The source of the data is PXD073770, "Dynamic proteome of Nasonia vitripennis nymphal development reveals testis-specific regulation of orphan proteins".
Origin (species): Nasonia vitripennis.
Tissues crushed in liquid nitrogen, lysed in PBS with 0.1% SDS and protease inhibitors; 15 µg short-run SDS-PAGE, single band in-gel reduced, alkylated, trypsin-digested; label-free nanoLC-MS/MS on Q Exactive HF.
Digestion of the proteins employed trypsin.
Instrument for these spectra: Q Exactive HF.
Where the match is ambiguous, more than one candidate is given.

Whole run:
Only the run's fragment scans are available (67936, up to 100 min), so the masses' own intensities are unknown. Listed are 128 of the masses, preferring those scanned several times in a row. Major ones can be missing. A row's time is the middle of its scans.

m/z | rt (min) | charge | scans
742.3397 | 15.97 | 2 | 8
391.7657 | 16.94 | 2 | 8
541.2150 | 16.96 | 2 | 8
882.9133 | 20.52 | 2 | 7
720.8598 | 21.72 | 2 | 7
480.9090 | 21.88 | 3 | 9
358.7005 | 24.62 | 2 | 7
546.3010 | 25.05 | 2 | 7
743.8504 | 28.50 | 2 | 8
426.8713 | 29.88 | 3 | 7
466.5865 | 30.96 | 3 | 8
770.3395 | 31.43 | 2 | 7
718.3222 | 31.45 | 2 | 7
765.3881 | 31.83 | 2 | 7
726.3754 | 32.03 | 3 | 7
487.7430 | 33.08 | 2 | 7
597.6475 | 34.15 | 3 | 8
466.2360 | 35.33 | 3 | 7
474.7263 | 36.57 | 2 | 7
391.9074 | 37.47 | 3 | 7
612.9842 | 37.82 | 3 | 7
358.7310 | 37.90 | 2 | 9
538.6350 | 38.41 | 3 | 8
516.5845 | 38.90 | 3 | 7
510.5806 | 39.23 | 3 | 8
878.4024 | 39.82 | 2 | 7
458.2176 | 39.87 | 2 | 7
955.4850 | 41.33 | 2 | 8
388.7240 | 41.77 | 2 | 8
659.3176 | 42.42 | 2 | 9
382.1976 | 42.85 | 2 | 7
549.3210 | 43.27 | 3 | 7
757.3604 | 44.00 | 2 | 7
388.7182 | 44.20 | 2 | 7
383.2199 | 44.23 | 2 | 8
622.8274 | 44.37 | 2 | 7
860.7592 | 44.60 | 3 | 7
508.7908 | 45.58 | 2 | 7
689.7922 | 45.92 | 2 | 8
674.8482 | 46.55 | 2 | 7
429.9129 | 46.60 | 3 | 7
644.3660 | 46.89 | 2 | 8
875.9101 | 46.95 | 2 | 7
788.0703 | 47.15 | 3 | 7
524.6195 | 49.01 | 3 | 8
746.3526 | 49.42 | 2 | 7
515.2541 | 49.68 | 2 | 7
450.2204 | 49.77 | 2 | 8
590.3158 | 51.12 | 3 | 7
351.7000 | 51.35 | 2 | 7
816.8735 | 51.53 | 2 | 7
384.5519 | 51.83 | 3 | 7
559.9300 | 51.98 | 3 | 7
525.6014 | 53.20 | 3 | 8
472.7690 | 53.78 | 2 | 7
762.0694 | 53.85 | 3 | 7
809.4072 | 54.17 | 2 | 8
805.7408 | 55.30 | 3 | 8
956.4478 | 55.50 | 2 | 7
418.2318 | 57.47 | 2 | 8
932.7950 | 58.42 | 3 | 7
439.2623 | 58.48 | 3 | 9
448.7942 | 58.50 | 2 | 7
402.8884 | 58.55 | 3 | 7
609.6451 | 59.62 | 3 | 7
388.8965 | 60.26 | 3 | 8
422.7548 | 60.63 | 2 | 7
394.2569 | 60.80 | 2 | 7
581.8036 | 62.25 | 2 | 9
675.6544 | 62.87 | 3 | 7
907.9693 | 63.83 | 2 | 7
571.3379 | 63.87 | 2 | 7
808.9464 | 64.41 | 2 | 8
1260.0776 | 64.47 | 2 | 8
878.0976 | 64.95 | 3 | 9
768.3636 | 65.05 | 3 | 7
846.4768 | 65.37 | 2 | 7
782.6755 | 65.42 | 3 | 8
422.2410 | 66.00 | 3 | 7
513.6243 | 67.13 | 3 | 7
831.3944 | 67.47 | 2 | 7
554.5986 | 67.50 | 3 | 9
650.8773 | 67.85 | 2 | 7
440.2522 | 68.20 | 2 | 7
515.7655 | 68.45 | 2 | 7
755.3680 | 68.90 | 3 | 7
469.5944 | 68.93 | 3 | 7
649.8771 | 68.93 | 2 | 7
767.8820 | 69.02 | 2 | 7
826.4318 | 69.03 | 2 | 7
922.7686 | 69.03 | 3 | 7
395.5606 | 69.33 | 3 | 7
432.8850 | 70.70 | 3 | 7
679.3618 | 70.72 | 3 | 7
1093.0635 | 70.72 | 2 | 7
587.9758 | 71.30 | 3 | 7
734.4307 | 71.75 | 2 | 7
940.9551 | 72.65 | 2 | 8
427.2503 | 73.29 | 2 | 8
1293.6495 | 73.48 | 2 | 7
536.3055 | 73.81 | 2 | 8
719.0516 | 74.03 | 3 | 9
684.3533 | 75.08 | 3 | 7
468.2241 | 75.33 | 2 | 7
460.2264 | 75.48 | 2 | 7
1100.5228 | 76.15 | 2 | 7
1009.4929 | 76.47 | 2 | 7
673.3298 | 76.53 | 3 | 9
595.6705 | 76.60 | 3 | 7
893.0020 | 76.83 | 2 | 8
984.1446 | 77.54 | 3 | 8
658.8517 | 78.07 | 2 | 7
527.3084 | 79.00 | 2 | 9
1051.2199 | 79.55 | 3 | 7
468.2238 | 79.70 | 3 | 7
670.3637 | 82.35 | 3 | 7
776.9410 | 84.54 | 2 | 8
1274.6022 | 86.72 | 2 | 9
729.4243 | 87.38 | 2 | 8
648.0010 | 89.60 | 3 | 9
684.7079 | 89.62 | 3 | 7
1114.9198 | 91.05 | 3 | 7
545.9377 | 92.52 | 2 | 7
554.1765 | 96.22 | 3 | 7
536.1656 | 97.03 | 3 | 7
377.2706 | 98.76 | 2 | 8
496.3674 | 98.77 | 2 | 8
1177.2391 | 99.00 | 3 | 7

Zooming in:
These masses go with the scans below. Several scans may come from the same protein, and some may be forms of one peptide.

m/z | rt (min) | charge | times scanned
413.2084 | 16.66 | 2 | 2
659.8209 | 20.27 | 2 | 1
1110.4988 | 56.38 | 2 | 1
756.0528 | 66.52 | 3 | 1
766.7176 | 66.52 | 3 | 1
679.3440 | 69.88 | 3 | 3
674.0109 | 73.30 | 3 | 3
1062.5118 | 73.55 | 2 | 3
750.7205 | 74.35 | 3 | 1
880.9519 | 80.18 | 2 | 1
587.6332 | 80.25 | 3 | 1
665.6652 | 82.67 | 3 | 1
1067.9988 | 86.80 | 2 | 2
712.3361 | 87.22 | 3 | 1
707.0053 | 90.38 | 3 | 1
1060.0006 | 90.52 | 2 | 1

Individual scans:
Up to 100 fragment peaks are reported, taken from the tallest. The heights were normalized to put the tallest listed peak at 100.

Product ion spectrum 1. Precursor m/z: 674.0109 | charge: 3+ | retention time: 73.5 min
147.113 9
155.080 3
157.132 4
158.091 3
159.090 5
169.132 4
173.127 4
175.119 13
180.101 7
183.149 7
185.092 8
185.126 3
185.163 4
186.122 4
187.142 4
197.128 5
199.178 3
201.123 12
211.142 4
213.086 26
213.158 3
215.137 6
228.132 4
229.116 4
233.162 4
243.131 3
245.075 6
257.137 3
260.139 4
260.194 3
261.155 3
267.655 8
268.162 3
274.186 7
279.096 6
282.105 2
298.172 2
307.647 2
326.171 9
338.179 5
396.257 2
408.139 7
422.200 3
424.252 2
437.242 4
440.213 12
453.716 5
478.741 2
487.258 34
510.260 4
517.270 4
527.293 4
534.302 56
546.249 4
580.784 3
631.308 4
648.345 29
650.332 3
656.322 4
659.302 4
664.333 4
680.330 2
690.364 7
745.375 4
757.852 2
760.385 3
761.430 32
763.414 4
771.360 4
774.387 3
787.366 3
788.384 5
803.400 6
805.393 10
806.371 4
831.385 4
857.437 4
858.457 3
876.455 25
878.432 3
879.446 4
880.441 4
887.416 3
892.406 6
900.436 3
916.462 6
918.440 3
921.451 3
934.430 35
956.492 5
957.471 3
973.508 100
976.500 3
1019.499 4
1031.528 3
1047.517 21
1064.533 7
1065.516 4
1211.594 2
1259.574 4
Peaks accounted for: 155.080 = int(GP); 158.091 = y1-17; 169.132 = int(PV-28); 175.119 = y1; 183.149 = int(PI-28); 185.092 = int(PD-28); 186.122 = int(KG); 197.128 = int(PV); 201.123 = int(DL-28); 211.142 = int(PI); 213.086 = int(PD); 215.137 = int(EI-28); 228.132 = int(LN); 229.116 = int(DL); 243.131 = int(EI); 245.075 = int(DE); 260.139 = b2; 267.655 = y4^2; 279.096 = int(YD); 326.171 = int(IPD); 338.179 = y2; 396.257 = int(KGPI); 408.139 = int(YDE); 424.252 = int(LNPV); 440.213 = int(PDLN); 478.741 = y8-17^2; 487.258 = y8^2; 534.302 = y4; 648.345 = y5; 690.364 = b6; 761.430 = y6; 805.393 = b7; 876.455 = y7; 934.430 = b8; 973.508 = y8; 1047.517 = b9
Candidate peptides:
#1 MKGPIYDEIPDLNPVYR (confident)
From: Mitochondrial-processing peptidase subunit beta (100115333, A0A7M6UG10)

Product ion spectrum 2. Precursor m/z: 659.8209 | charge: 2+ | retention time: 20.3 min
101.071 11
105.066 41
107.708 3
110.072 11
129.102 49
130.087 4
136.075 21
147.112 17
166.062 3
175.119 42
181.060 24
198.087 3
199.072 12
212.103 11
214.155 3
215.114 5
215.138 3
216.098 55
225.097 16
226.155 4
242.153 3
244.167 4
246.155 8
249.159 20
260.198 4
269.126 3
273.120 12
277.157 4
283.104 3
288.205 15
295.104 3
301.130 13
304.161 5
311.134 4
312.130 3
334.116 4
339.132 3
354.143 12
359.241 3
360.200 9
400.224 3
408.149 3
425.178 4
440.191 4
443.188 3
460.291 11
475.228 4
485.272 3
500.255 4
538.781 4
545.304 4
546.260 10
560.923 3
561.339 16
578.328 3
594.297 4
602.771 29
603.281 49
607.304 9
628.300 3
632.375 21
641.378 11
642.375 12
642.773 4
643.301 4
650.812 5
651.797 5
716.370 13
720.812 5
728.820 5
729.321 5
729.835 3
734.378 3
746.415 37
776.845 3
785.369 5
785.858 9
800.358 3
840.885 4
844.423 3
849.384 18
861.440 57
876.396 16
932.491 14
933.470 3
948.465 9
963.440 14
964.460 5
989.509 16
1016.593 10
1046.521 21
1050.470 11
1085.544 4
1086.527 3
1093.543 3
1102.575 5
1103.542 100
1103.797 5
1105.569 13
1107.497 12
Peaks accounted for: 101.071 = imm. Q; 175.119 = y1; 198.087 = b2-18; 199.072 = b2-17; 215.138 = int(TL); 216.098 = b2; 246.155 = y2; 273.120 = b3; 312.130 = b4-18; 359.241 = y3; 440.191 = b6-18; 460.291 = y4; 561.339 = y5; 607.304 = y13-18^2; 632.375 = y6; 650.812 = p-18^2; 746.415 = y7; 844.423 = y8-17; 861.440 = y8; 932.491 = y9; 989.509 = y10; 1046.521 = y11; 1085.544 = y12-18; 1086.527 = y12-17; 1103.542 = y12
Candidate peptides:
#1 SQGGGAN[+0.9840]NATTLAR (confident)
From: Mitochondrial-processing peptidase subunit beta (100115333, A0A7M6UG10)

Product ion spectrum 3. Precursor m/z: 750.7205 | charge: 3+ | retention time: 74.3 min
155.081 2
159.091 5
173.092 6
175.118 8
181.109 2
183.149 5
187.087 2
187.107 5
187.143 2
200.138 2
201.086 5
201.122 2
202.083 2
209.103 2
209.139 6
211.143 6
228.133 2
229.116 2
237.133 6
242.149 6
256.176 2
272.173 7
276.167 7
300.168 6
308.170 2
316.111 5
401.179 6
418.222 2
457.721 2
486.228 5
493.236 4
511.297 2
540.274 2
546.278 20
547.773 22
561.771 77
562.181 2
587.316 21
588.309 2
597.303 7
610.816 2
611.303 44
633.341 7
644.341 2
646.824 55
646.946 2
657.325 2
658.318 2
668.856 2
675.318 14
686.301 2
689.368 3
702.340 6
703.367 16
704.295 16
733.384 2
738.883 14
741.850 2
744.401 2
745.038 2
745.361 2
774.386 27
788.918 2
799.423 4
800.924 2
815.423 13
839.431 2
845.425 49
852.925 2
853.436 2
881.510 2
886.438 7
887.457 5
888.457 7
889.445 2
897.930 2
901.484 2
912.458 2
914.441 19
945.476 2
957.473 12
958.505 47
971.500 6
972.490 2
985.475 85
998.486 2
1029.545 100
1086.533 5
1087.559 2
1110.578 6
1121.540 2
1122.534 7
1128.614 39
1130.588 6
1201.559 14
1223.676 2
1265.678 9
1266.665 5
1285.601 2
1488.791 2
Peaks accounted for: 159.091 = imm. W; 175.118 = y1; 181.109 = int(AH-28); 183.149 = int(PL-28); 201.122 = int(VE-28); 209.103 = int(AH); 209.139 = int(HV-28); 211.143 = int(PL); 229.116 = int(VE); 237.133 = int(HV); 256.176 = b2; 308.170 = int(AHV); 401.179 = b7^2; 418.222 = y3; 457.721 = b8^2; 486.228 = b4; 493.236 = b9^2; 546.278 = y5; 561.771 = b10^2; 611.303 = b11^2; 633.341 = y12^2; 646.824 = b12^2; 668.856 = y13^2; 675.318 = y6; 703.367 = b13^2; 704.295 = b6; 738.883 = b14^2; 745.038 = p-17^3; 774.386 = y7; 845.425 = y8; 886.438 = a8; 914.441 = b8; 945.476 = b19^2; 958.505 = y9; 985.475 = b9; 1029.545 = y10; 1122.534 = b10; 1128.614 = y11; 1265.678 = y12
Candidate peptides:
#1 VRDDSMPLAHVAIAVEGAGWR (confident)
From: Mitochondrial-processing peptidase subunit beta (100115333, A0A7M6UG10)

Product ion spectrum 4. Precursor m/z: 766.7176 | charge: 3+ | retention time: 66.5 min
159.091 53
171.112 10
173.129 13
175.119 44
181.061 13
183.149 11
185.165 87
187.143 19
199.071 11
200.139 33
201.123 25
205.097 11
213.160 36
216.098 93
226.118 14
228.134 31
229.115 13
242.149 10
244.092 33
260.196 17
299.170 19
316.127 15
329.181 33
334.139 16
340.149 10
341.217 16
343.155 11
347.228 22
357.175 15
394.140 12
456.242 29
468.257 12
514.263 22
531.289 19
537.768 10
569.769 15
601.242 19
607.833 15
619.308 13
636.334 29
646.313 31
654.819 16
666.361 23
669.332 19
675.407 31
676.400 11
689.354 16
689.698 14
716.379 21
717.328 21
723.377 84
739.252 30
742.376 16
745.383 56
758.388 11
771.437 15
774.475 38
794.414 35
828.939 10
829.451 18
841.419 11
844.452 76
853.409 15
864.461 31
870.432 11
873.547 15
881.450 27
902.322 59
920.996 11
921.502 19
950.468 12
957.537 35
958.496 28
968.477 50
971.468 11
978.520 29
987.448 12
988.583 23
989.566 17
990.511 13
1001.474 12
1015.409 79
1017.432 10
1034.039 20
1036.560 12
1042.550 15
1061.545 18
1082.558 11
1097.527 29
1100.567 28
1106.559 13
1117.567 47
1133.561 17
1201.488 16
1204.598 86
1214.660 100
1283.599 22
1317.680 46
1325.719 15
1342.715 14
Peaks accounted for: nothing assigned
Candidate peptides: no peptide assigned

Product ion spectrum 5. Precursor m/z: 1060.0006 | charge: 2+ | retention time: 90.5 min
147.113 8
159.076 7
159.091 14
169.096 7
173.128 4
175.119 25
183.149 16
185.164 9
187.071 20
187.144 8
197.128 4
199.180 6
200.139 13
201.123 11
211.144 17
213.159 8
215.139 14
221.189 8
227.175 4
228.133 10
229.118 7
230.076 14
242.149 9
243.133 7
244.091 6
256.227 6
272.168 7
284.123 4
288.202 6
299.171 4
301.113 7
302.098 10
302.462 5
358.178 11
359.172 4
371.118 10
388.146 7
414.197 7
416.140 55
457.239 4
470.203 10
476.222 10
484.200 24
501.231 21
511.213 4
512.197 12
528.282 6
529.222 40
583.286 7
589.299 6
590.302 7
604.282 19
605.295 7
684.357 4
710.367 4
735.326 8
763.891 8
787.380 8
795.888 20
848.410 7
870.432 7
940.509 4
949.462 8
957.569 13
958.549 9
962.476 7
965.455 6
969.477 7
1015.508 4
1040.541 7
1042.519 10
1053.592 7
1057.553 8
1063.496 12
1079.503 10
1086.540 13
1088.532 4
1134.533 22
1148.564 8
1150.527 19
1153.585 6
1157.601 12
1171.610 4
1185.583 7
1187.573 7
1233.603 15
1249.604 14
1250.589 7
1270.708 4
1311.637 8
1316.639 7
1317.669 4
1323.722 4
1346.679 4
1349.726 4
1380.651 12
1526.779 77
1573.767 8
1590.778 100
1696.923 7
Peaks accounted for: 159.076 = a2; 159.091 = imm. W; 175.119 = y1; 187.071 = b2; 301.113 = int(ADN); 302.098 = b3; 358.178 = int(PLM[+15.9949]); 388.146 = a4; 414.197 = int(ADNI); 416.140 = b4; 476.222 = y3; 501.231 = a5; 511.213 = b5-18; 512.197 = b5-17; 528.282 = int(PLM[+15.9949]VA); 529.222 = b5; 604.282 = y5; 735.326 = y6; 763.891 = y14-64^2; 787.380 = y14-17^2; 795.888 = y14^2; 848.410 = y7; 949.462 = y8; 1063.496 = y9; 1134.533 = y10; 1233.603 = y11; 1316.639 = y12-64; 1380.651 = y12; 1526.779 = y14-64; 1573.767 = y14-17; 1590.778 = y14
Candidate peptides:
#1 DADNIPLM[+15.9949]VANTLMGAWDR (confident)
From: Mitochondrial-processing peptidase subunit beta (100115333, A0A7M6UG10)

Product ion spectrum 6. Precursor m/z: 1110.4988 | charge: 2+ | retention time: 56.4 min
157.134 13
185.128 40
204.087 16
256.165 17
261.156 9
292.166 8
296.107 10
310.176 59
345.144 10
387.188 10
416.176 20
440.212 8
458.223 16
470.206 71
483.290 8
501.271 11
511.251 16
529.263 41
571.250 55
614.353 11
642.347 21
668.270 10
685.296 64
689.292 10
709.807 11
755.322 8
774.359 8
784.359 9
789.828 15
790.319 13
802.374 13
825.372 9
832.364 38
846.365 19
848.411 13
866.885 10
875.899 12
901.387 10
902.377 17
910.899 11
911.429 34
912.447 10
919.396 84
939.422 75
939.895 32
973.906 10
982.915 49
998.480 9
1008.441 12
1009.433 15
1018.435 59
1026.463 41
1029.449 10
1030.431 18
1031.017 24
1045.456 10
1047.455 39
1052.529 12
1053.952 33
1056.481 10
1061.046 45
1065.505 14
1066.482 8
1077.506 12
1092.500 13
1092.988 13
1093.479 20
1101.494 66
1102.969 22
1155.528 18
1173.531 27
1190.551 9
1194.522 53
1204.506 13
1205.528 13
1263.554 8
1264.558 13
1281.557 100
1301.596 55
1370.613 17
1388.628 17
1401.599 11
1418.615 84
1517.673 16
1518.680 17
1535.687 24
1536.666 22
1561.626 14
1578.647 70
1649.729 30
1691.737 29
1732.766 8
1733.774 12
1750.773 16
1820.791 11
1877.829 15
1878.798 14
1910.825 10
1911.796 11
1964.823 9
Peaks accounted for: 157.134 = a2; 185.128 = b2; 256.165 = b3; 292.166 = y2-18; 310.176 = y2; 387.188 = int(SGEL); 470.206 = y3; 511.251 = b6-18; 529.263 = b6; 571.250 = y4; 614.353 = a7; 642.347 = b7; 668.270 = y5-17; 685.296 = y5; 709.807 = y11^2; 784.359 = b8-18; 789.828 = y12^2; 802.374 = b8; 825.372 = b15^2; 832.364 = y6; 846.365 = y13^2; 866.885 = b16-18^2; 875.899 = b16^2; 901.387 = y7-18; 902.377 = y7-17; 910.899 = y14^2; 919.396 = y7; 939.422 = b9; 973.906 = y16-18^2; 982.915 = y16^2; 1008.441 = b10-18; 1009.433 = y17-18^2; 1018.435 = y17^2; 1026.463 = b10; 1029.449 = y8-18; 1030.431 = y8-17; 1045.456 = y18-17^2; 1047.455 = y8; 1053.952 = y18^2; 1101.494 = p-18^2; 1155.528 = b11-18; 1173.531 = b11; 1194.522 = y9; 1263.554 = y10-18; 1281.557 = y10; 1301.596 = b12; 1370.613 = b13-18; 1388.628 = b13; 1401.599 = y11-17; 1418.615 = y11; 1517.673 = b14-18; 1518.680 = b14-17; 1535.687 = b14; 1561.626 = y12-17; 1578.647 = y12; 1649.729 = b15; 1691.737 = y13; 1732.766 = b16-18; 1733.774 = b16-17; 1750.773 = b16; 1820.791 = y14; 1910.825 = b17; 1964.823 = y16
Candidate peptides:
#1 IAASGELC[+57.0215]HSFQSFNTC[+57.0215]YK (confident)
From: Mitochondrial-processing peptidase subunit beta (100115333, A0A7M6UG10)

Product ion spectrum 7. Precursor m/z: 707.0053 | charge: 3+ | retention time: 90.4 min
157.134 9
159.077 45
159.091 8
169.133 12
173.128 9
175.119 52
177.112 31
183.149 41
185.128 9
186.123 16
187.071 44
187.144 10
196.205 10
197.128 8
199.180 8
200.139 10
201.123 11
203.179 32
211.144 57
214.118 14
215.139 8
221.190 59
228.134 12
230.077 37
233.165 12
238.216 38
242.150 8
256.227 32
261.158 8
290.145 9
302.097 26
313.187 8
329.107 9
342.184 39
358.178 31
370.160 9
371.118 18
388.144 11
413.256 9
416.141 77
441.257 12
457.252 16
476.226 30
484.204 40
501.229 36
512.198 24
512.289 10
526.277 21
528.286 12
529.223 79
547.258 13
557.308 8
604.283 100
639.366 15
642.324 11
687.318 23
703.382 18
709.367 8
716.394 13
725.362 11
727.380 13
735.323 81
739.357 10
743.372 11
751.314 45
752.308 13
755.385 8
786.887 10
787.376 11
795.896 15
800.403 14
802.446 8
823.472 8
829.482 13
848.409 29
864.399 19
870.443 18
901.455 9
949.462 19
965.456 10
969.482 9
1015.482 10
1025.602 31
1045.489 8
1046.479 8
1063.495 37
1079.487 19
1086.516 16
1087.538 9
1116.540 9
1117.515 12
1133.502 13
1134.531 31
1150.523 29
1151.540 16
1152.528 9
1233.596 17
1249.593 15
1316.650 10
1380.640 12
Same neutral mass as scan 5, in a different charge state and at about the same time. Shared peaks include that scan's y6, y7, y8, y9, y10, y11, y12 and y14^2.
Peaks accounted for: 159.077 = a2; 159.091 = imm. W; 175.119 = y1; 187.071 = b2; 290.145 = y2; 302.097 = b3; 358.178 = int(PLM[+15.9949]); 388.144 = a4; 416.141 = b4; 476.226 = y3; 501.229 = a5; 512.198 = b5-17; 528.286 = int(PLM[+15.9949]VA); 529.223 = b5; 547.258 = y4; 604.283 = y5; 642.324 = int(PLM[+15.9949]VAN); 735.323 = y6; 739.357 = b7; 786.887 = y14-18^2; 787.376 = y14-17^2; 795.896 = y14^2; 848.409 = y7; 949.462 = y8; 1045.489 = y9-18; 1046.479 = y9-17; 1063.495 = y9; 1117.515 = y10-17; 1134.531 = y10; 1152.528 = b11-18; 1233.596 = y11; 1380.640 = y12
Candidate peptides:
#1 DADNIPLM[+15.9949]VANTLMGAWDR (fairly confident)
#2 DADNIPLMVANTLM[+15.9949]GAWDR (doubtful)
Too few site-determining ions to place the modification firmly.
From: Mitochondrial-processing peptidase subunit beta (100115333, A0A7M6UG10)

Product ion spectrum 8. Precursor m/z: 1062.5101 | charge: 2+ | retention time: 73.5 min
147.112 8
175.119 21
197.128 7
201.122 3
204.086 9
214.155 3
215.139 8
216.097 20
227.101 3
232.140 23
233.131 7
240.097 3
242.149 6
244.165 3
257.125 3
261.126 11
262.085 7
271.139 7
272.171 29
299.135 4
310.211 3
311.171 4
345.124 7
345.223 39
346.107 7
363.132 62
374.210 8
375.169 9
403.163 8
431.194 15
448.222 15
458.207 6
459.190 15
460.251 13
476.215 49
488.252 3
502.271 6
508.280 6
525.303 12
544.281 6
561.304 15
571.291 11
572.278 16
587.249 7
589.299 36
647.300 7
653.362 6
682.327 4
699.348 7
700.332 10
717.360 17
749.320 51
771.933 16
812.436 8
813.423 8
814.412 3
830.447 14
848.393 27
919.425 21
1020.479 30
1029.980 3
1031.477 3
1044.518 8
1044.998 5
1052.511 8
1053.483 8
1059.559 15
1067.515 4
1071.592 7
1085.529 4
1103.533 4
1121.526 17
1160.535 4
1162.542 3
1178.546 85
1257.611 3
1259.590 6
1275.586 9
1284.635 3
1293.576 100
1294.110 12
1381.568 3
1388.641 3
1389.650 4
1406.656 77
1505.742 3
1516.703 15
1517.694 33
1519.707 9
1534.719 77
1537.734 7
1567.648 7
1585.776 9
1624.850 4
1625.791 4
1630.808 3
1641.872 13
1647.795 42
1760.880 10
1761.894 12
Peaks accounted for: 175.119 = y1; 214.155 = int(LQ-28); 216.097 = b2; 232.140 = y2; 233.131 = int(M[+15.9949]L-28); 242.149 = int(LQ); 261.126 = int(M[+15.9949]L); 262.085 = int(NM[+15.9949]); 299.135 = b3-64; 345.124 = b3-18; 345.223 = y3; 346.107 = b3-17; 363.132 = b3; 374.210 = int(M[+15.9949]LL); 375.169 = int(NM[+15.9949]L); 448.222 = a4; 458.207 = b4-18; 459.190 = b4-17; 460.251 = y4; 476.215 = b4; 488.252 = int(NM[+15.9949]LL); 502.271 = int(M[+15.9949]LLQ); 525.303 = b5-64; 561.304 = a5; 571.291 = b5-18; 572.278 = b5-17; 589.299 = b5; 653.362 = b6-64; 699.348 = b6-18; 700.332 = b6-17; 717.360 = b6; 749.320 = y6; 812.436 = b7-18; 813.423 = b7-17; 830.447 = b7; 848.393 = y7; 919.425 = y8; 1020.479 = y9; 1053.483 = p-17^2; 1085.529 = b10-18; 1103.533 = b10; 1121.526 = y10; 1160.535 = y11-18; 1178.546 = y11; 1257.611 = b12-18; 1293.576 = y12; 1388.641 = y13-18; 1389.650 = y13-18 isotope; 1406.656 = y13; 1516.703 = b14-18; 1517.694 = b14-17; 1534.719 = b14; 1647.795 = y15; 1760.880 = y16; 1761.894 = y16 isotope
Candidate peptides:
#1 TNM[+15.9949]LLQLDGTTAVC[+57.0215]EDIGR selected as M+1 (confident)
From: Mitochondrial-processing peptidase subunit beta (100115333, A0A7M6UG10)

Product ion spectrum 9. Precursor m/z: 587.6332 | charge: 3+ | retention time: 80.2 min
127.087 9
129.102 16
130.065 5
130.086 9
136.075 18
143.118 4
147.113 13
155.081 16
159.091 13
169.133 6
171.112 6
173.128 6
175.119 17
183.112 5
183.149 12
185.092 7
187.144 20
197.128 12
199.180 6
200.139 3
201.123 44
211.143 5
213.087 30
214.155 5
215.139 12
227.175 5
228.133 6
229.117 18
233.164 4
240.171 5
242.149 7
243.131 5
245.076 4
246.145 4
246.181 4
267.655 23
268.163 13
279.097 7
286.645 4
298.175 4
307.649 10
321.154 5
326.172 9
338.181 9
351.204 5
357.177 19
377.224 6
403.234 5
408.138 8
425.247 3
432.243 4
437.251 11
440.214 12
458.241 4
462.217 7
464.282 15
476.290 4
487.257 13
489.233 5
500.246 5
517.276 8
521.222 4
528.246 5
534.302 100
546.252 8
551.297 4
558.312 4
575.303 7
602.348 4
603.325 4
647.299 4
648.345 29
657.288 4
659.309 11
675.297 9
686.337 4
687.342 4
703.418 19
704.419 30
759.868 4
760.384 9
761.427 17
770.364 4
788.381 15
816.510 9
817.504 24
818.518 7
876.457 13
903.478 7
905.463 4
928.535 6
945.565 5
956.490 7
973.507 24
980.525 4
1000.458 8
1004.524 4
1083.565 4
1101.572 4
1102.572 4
Against scan 1, the neutral mass is about 259.13 Da lighter. Recurring here: that scan's y2, y4, y4^2, y5, y6, y7, y8 and y8^2. Shifted by that mass: that scan's b7 to 546.252 (b5 here), b8 to 675.297 (b6 here), b9 to 788.381 (b7 here).
Peaks accounted for: 127.087 = a2; 136.075 = imm. Y; 155.081 = b2; 175.119 = y1; 240.171 = a3; 267.655 = y4^2; 268.163 = b3; 321.154 = y2-17; 326.172 = int(IPD); 338.181 = y2; 408.138 = int(YDE); 437.251 = y3; 440.214 = int(PDLN); 487.257 = y8^2; 489.233 = int(PIYD); 517.276 = y4-17; 521.222 = int(IYDE); 528.246 = b5-18; 534.302 = y4; 546.252 = b5; 647.299 = a6; 648.345 = y5; 657.288 = b6-18; 675.297 = b6; 760.384 = a7; 761.427 = y6; 770.364 = b7-18; 788.381 = b7; 876.457 = y7; 973.507 = y8; 1000.458 = b9
Candidate peptides:
#1 GPIYDEIPDLNPVYR (confident)
From: Mitochondrial-processing peptidase subunit beta (100115333, A0A7M6UG10)

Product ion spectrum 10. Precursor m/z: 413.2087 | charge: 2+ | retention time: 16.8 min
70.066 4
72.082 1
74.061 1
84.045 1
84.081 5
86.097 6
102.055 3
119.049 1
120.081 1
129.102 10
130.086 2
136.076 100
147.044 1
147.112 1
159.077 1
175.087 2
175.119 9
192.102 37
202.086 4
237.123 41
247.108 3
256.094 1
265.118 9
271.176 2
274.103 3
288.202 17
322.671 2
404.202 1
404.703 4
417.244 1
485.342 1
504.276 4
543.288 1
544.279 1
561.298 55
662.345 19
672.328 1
Peaks accounted for: 74.061 = imm. T; 84.045 = imm. E-18; 86.097 = imm. L/I; 102.055 = imm. E; 136.076 = imm. Y; 159.077 = int(TG); 175.119 = y1; 237.123 = a2; 247.108 = b2-18; 256.094 = int(GSE-18); 265.118 = b2; 271.176 = y2-17; 274.103 = int(GSE); 288.202 = y2; 322.671 = y6-18^2; 404.202 = p-18^2; 417.244 = y3; 504.276 = y4; 543.288 = y5-18; 561.298 = y5; 662.345 = y6
Candidate peptides:
#1 YTGSEIR (confident)
From: Mitochondrial-processing peptidase subunit beta (100115333, A0A7M6UG10)

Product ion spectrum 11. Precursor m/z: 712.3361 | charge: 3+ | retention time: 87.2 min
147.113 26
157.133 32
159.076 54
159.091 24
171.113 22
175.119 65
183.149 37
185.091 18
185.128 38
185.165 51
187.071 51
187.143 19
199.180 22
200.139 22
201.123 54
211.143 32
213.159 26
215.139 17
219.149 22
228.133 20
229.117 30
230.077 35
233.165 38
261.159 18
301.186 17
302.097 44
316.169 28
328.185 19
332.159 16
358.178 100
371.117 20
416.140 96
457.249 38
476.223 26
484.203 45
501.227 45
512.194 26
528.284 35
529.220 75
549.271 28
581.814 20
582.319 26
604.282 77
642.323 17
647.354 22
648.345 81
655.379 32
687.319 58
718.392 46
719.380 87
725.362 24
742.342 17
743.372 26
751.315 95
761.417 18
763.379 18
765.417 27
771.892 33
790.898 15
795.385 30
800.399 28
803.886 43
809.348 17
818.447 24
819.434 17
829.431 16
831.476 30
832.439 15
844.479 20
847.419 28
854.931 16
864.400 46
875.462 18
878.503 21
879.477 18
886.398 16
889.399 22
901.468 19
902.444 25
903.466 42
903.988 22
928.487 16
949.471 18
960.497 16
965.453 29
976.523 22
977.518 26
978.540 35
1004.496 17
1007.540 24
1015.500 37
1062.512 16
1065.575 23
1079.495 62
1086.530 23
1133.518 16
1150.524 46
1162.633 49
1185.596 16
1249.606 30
Relative to scan 7, the neutral mass is about 15.99 Da heavier. Recurring here: scan 7's b2, b3, b4, b5, y1, y3 and y5. Shifted by that mass: that scan's y6 to 751.315, y7 to 864.400, y8 to 965.453, y9 to 1079.495, y10 to 1150.524.
Peaks accounted for: 159.076 = a2; 159.091 = imm. W; 175.119 = y1; 187.071 = b2; 302.097 = b3; 358.178 = int(PLM[+15.9949]); 416.140 = b4; 457.249 = int(PLM[+15.9949]V); 476.223 = y3; 501.227 = a5; 512.194 = b5-17; 528.284 = int(PLM[+15.9949]VA); 529.220 = b5; 604.282 = y5; 642.323 = int(PLM[+15.9949]VAN); 687.319 = y6-64; 751.315 = y6; 771.892 = y14-64^2; 795.385 = y14-17^2; 800.399 = y7-64; 803.886 = y14^2; 864.400 = y7; 886.398 = b8; 965.453 = y8; 1079.495 = y9; 1086.530 = y10-64; 1133.518 = y10-17; 1150.524 = y10; 1185.596 = y11-64; 1249.606 = y11
Candidate peptides:
#1 DADNIPLM[+15.9949]VANTLM[+15.9949]GAWDR (confident)
From: Mitochondrial-processing peptidase subunit beta (100115333, A0A7M6UG10)

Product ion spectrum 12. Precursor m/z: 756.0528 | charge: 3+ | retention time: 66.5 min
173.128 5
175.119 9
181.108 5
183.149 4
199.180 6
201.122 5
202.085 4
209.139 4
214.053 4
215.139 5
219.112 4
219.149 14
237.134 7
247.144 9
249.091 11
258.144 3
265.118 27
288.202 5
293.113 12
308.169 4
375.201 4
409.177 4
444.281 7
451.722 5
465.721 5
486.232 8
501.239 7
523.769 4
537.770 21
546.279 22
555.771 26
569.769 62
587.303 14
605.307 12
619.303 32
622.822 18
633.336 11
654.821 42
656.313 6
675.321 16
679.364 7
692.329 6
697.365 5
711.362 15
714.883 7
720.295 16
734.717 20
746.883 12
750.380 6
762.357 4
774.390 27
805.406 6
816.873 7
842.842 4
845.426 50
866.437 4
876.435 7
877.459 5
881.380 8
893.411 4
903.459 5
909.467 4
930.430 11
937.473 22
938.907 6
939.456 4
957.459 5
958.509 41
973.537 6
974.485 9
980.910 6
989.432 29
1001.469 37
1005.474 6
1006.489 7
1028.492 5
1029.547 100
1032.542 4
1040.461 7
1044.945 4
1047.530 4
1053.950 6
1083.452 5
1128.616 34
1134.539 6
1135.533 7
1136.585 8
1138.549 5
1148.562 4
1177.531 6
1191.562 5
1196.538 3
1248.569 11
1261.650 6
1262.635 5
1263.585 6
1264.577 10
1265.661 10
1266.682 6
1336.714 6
Compared with scan 3, the neutral mass is about 16.00 Da heavier. Recurring here: that scan's y5, y6, y7, y8, y9, y10, y11 and y12^2. Shifted by that mass, divided by the ion's charge: that scan's b6 to 720.295, b7^2 to 409.177, b8 to 930.430, b8^2 to 465.721, b9 to 1001.469.
Peaks accounted for: 175.119 = y1; 209.139 = int(HV-28); 237.134 = int(HV); 308.169 = int(AHV); 409.177 = b7^2; 465.721 = b8^2; 486.232 = b4; 501.239 = b9^2; 546.279 = y5; 569.769 = b10^2; 619.303 = b11^2; 633.336 = y12^2; 654.821 = b12^2; 675.321 = y6; 711.362 = b13^2; 720.295 = b6; 734.717 = p-64^3; 746.883 = b14^2; 750.380 = p-17^3; 774.390 = y7; 845.426 = y8; 866.437 = b8-64; 930.430 = b8; 937.473 = b9-64; 958.509 = y9; 1001.469 = b9; 1029.547 = y10; 1128.616 = y11; 1336.714 = y13
Candidate peptides:
#1 VRDDSM[+15.9949]PLAHVAIAVEGAGWR (confident)
From: Mitochondrial-processing peptidase subunit beta (100115333, A0A7M6UG10)

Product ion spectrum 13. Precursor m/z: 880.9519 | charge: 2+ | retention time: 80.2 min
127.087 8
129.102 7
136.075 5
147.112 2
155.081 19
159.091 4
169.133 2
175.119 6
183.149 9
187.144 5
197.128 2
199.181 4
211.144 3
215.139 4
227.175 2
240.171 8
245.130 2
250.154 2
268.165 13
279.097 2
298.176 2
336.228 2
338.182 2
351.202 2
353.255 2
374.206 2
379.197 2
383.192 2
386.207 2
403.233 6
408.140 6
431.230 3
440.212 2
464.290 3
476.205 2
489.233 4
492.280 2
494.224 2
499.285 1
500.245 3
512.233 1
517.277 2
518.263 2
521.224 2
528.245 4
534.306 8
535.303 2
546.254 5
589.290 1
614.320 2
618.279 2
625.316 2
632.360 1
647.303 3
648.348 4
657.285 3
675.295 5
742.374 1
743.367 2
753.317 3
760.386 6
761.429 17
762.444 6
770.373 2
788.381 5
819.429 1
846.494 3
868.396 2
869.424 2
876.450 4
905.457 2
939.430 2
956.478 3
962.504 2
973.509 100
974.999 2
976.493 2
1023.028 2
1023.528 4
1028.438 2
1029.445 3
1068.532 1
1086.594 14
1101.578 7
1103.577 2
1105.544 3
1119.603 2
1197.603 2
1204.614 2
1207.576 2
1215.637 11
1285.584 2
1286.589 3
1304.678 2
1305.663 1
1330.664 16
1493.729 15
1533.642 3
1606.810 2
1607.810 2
Same neutral mass as scan 9, at another charge and at about the same time. Recurring here: scan 9's b7, y1, y2, y4, y5, y6, y7 and y8.
Peaks accounted for: 127.087 = a2; 136.075 = imm. Y; 155.081 = b2; 169.133 = int(PV-28); 175.119 = y1; 183.149 = int(PI-28); 197.128 = int(PV); 211.144 = int(PI); 240.171 = a3; 250.154 = b3-18; 268.165 = b3; 279.097 = int(YD); 338.182 = y2; 374.206 = int(PIY); 403.233 = a4; 408.140 = int(YDE); 431.230 = b4; 440.212 = int(PDLN); 489.233 = int(PIYD); 517.277 = y4-17; 518.263 = a5; 521.224 = int(IYDE); 528.245 = b5-18; 534.306 = y4; 546.254 = b5; 618.279 = int(PIYDE); 647.303 = a6; 648.348 = y5; 657.285 = b6-18; 675.295 = b6; 760.386 = a7; 761.429 = y6; 770.373 = b7-18; 788.381 = b7; 876.450 = y7; 956.478 = y8-17; 973.509 = y8; 1086.594 = y9; 1215.637 = y10; 1330.664 = y11; 1493.729 = y12; 1606.810 = y13; 1607.810 = y13 isotope
Candidate peptides:
#1 GPIYDEIPDLNPVYR (fairly confident)
From: Mitochondrial-processing peptidase subunit beta (100115333, A0A7M6UG10)

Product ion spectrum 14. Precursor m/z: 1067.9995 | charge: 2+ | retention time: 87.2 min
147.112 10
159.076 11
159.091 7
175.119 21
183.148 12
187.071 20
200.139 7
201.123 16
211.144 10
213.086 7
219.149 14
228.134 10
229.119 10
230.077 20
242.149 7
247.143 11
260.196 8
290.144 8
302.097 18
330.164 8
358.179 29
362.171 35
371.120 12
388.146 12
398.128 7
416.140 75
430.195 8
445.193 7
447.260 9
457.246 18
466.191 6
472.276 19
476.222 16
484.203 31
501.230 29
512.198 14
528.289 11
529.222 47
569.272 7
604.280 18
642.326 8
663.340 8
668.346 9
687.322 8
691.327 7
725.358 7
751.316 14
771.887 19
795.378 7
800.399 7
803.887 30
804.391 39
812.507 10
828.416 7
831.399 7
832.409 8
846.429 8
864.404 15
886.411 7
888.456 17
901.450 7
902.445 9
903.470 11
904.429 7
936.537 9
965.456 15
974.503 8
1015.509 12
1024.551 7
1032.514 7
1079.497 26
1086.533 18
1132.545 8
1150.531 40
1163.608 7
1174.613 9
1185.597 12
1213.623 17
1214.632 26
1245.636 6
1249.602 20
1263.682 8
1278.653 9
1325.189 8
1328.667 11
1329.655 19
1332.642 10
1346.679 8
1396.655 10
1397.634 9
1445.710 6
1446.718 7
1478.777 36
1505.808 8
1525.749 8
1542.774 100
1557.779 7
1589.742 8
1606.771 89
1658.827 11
The same neutral mass as scan 11, at another charge and at about the same time. The peaks in common include that scan's y5, y6, y7, y8, y9, y10, y11 and y14^2.
Peaks accounted for: 159.076 = a2; 159.091 = imm. W; 175.119 = y1; 187.071 = b2; 290.144 = y2; 302.097 = b3; 358.179 = int(PLM[+15.9949]); 388.146 = a4; 398.128 = b4-18; 416.140 = b4; 457.246 = int(PLM[+15.9949]V); 476.222 = y3; 501.230 = a5; 512.198 = b5-17; 529.222 = b5; 604.280 = y5; 642.326 = int(PLM[+15.9949]VAN); 687.322 = y6-64; 751.316 = y6; 771.887 = y14-64^2; 795.378 = y14-17^2; 803.887 = y14^2; 804.391 = y14^2 isotope; 864.404 = y7; 886.411 = b8; 901.450 = y8-64; 965.456 = y8; 1079.497 = y9; 1086.533 = y10-64; 1150.531 = y10; 1185.597 = y11-64; 1249.602 = y11; 1332.642 = y12-64; 1396.655 = y12; 1542.774 = y14-64; 1589.742 = y14-17; 1606.771 = y14
Candidate peptides:
#1 DADNIPLM[+15.9949]VANTLM[+15.9949]GAWDR (confident)
From: Mitochondrial-processing peptidase subunit beta (100115333, A0A7M6UG10)

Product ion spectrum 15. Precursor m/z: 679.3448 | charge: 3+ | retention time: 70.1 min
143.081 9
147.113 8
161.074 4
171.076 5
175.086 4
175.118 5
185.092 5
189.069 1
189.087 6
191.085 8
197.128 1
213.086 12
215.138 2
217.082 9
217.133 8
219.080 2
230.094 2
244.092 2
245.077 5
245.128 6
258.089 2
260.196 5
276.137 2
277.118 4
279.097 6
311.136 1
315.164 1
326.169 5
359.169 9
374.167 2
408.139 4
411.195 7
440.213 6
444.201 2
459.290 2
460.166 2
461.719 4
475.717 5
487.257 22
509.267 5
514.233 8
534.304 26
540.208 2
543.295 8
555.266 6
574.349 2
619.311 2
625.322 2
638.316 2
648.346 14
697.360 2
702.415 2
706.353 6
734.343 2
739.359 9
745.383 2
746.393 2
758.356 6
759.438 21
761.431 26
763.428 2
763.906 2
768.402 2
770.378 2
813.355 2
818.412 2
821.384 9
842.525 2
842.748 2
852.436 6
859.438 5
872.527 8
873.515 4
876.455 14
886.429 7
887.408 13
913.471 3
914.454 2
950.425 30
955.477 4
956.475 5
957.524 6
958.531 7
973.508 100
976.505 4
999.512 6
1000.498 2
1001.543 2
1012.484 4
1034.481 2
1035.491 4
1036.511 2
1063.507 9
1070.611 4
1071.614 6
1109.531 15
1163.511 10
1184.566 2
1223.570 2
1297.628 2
Relative to scan 1, this peptide measures about 16.00 Da heavier. Recurring here: that scan's y1, y4, y5, y6, y7, y8 and y8^2. Moved by the same mass: that scan's b2 to 276.137, b6 to 706.353, b7 to 821.384, b8 to 950.425, b9 to 1063.507.
Peaks accounted for: 175.118 = y1; 185.092 = int(PD-28); 197.128 = int(PV); 213.086 = int(PD); 217.082 = int(DE-28); 245.077 = int(DE); 276.137 = b2; 279.097 = int(YD); 326.169 = int(IPD); 408.139 = int(YDE); 411.195 = b7^2; 440.213 = int(PDLN); 475.717 = b8^2; 487.257 = y8^2; 534.304 = y4; 543.295 = b5; 648.346 = y5; 706.353 = b6; 761.431 = y6; 821.384 = b7; 852.436 = y14^2; 876.455 = y7; 886.429 = b8-64; 950.425 = b8; 956.475 = y8-17; 973.508 = y8; 999.512 = b9-64; 1063.507 = b9
Candidate peptides:
#1 M[+15.9949]KGPIYDEIPDLNPVYR (confident)
From: Mitochondrial-processing peptidase subunit beta (100115333, A0A7M6UG10)

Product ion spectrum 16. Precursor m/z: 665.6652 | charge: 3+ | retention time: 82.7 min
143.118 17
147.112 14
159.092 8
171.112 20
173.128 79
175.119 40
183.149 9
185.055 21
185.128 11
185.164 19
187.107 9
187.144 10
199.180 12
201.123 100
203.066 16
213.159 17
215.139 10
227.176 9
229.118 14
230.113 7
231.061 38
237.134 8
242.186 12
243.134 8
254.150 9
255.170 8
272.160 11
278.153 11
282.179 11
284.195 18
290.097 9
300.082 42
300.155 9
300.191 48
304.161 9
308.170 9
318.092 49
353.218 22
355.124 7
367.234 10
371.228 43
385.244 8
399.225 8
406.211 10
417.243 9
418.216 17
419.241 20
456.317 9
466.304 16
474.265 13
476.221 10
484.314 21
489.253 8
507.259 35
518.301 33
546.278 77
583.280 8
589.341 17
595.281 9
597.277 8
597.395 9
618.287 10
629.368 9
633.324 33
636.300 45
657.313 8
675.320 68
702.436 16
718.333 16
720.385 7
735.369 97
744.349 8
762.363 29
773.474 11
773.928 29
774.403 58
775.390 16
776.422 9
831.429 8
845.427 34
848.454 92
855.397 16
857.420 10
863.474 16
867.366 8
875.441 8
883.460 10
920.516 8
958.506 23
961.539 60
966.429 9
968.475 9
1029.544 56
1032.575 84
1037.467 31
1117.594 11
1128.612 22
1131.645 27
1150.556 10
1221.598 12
Compared with scan 3, this peptide measures about 255.17 Da lighter. Recurring here: that scan's y1, y3, y5, y6, y8, y9, y10 and y11. Moved by the same mass: that scan's b4 to 231.061 (b2 here), b10 to 867.366 (b8 here).
Peaks accounted for: 159.092 = imm. W; 175.119 = y1; 203.066 = a2; 231.061 = b2; 282.179 = int(PLA); 284.195 = int(VAI); 290.097 = a3; 300.082 = b3-18; 300.155 = int(AVE); 308.170 = int(AHV); 318.092 = b3; 418.216 = y3; 419.241 = int(PLAH); 489.253 = y4; 546.278 = y5; 589.341 = int(PLAHVA); 657.313 = y6-18; 675.320 = y6; 773.928 = y15^2; 845.427 = y8; 867.366 = b8; 958.506 = y9; 966.429 = b9; 1029.544 = y10; 1037.467 = b10; 1128.612 = y11; 1150.556 = b11; 1221.598 = b12
Candidate peptides:
#1 DDSMPLAHVAIAVEGAGWR (confident)
From: Mitochondrial-processing peptidase subunit beta (100115333, A0A7M6UG10)
Probably co-isolated: THNLEPYFESFINNLR (3+), giving 595.281 = b5; 629.368 = y5; 855.397 = b7; 863.474 = y7

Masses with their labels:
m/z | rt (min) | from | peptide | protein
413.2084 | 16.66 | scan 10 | YTGSEIR | Mitochondrial-processing peptidase subunit beta (A0A7M6UG10)
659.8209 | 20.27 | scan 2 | SQGGGAN[+0.9840]NATTLAR | Mitochondrial-processing peptidase subunit beta (A0A7M6UG10)
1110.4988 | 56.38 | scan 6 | IAASGELC[+57.0215]HSFQSFNTC[+57.0215]YK | Mitochondrial-processing peptidase subunit beta (A0A7M6UG10)
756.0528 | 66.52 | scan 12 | VRDDSM[+15.9949]PLAHVAIAVEGAGWR | Mitochondrial-processing peptidase subunit beta (A0A7M6UG10)
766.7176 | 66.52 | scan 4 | unknown | -
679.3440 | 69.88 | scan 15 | M[+15.9949]KGPIYDEIPDLNPVYR | Mitochondrial-processing peptidase subunit beta (A0A7M6UG10)
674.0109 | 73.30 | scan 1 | MKGPIYDEIPDLNPVYR | Mitochondrial-processing peptidase subunit beta (A0A7M6UG10)
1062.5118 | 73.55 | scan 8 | TNM[+15.9949]LLQLDGTTAVC[+57.0215]EDIGR selected as M+1 | Mitochondrial-processing peptidase subunit beta (A0A7M6UG10)
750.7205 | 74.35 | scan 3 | VRDDSMPLAHVAIAVEGAGWR | Mitochondrial-processing peptidase subunit beta (A0A7M6UG10)
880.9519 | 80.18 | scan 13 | GPIYDEIPDLNPVYR | Mitochondrial-processing peptidase subunit beta (A0A7M6UG10)
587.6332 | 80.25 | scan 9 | GPIYDEIPDLNPVYR | Mitochondrial-processing peptidase subunit beta (A0A7M6UG10)
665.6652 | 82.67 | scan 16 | DDSMPLAHVAIAVEGAGWR | Mitochondrial-processing peptidase subunit beta (A0A7M6UG10)
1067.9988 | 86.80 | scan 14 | DADNIPLM[+15.9949]VANTLM[+15.9949]GAWDR | Mitochondrial-processing peptidase subunit beta (A0A7M6UG10)
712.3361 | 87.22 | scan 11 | DADNIPLM[+15.9949]VANTLM[+15.9949]GAWDR | Mitochondrial-processing peptidase subunit beta (A0A7M6UG10)
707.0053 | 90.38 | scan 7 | DADNIPLM[+15.9949]VANTLMGAWDR (site uncertain) | Mitochondrial-processing peptidase subunit beta (A0A7M6UG10)
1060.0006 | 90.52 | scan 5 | DADNIPLM[+15.9949]VANTLMGAWDR | Mitochondrial-processing peptidase subunit beta (A0A7M6UG10)

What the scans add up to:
- Scans 1, 2, 3, 5, 6, 7, 8, 9, 10, 11, 12, 13, 14, 15 and 16: 9 peptides of Mitochondrial-processing peptidase subunit beta (100115333, A0A7M6UG10). These scans cover residues 250-346 and 394-412 of its 477 residues.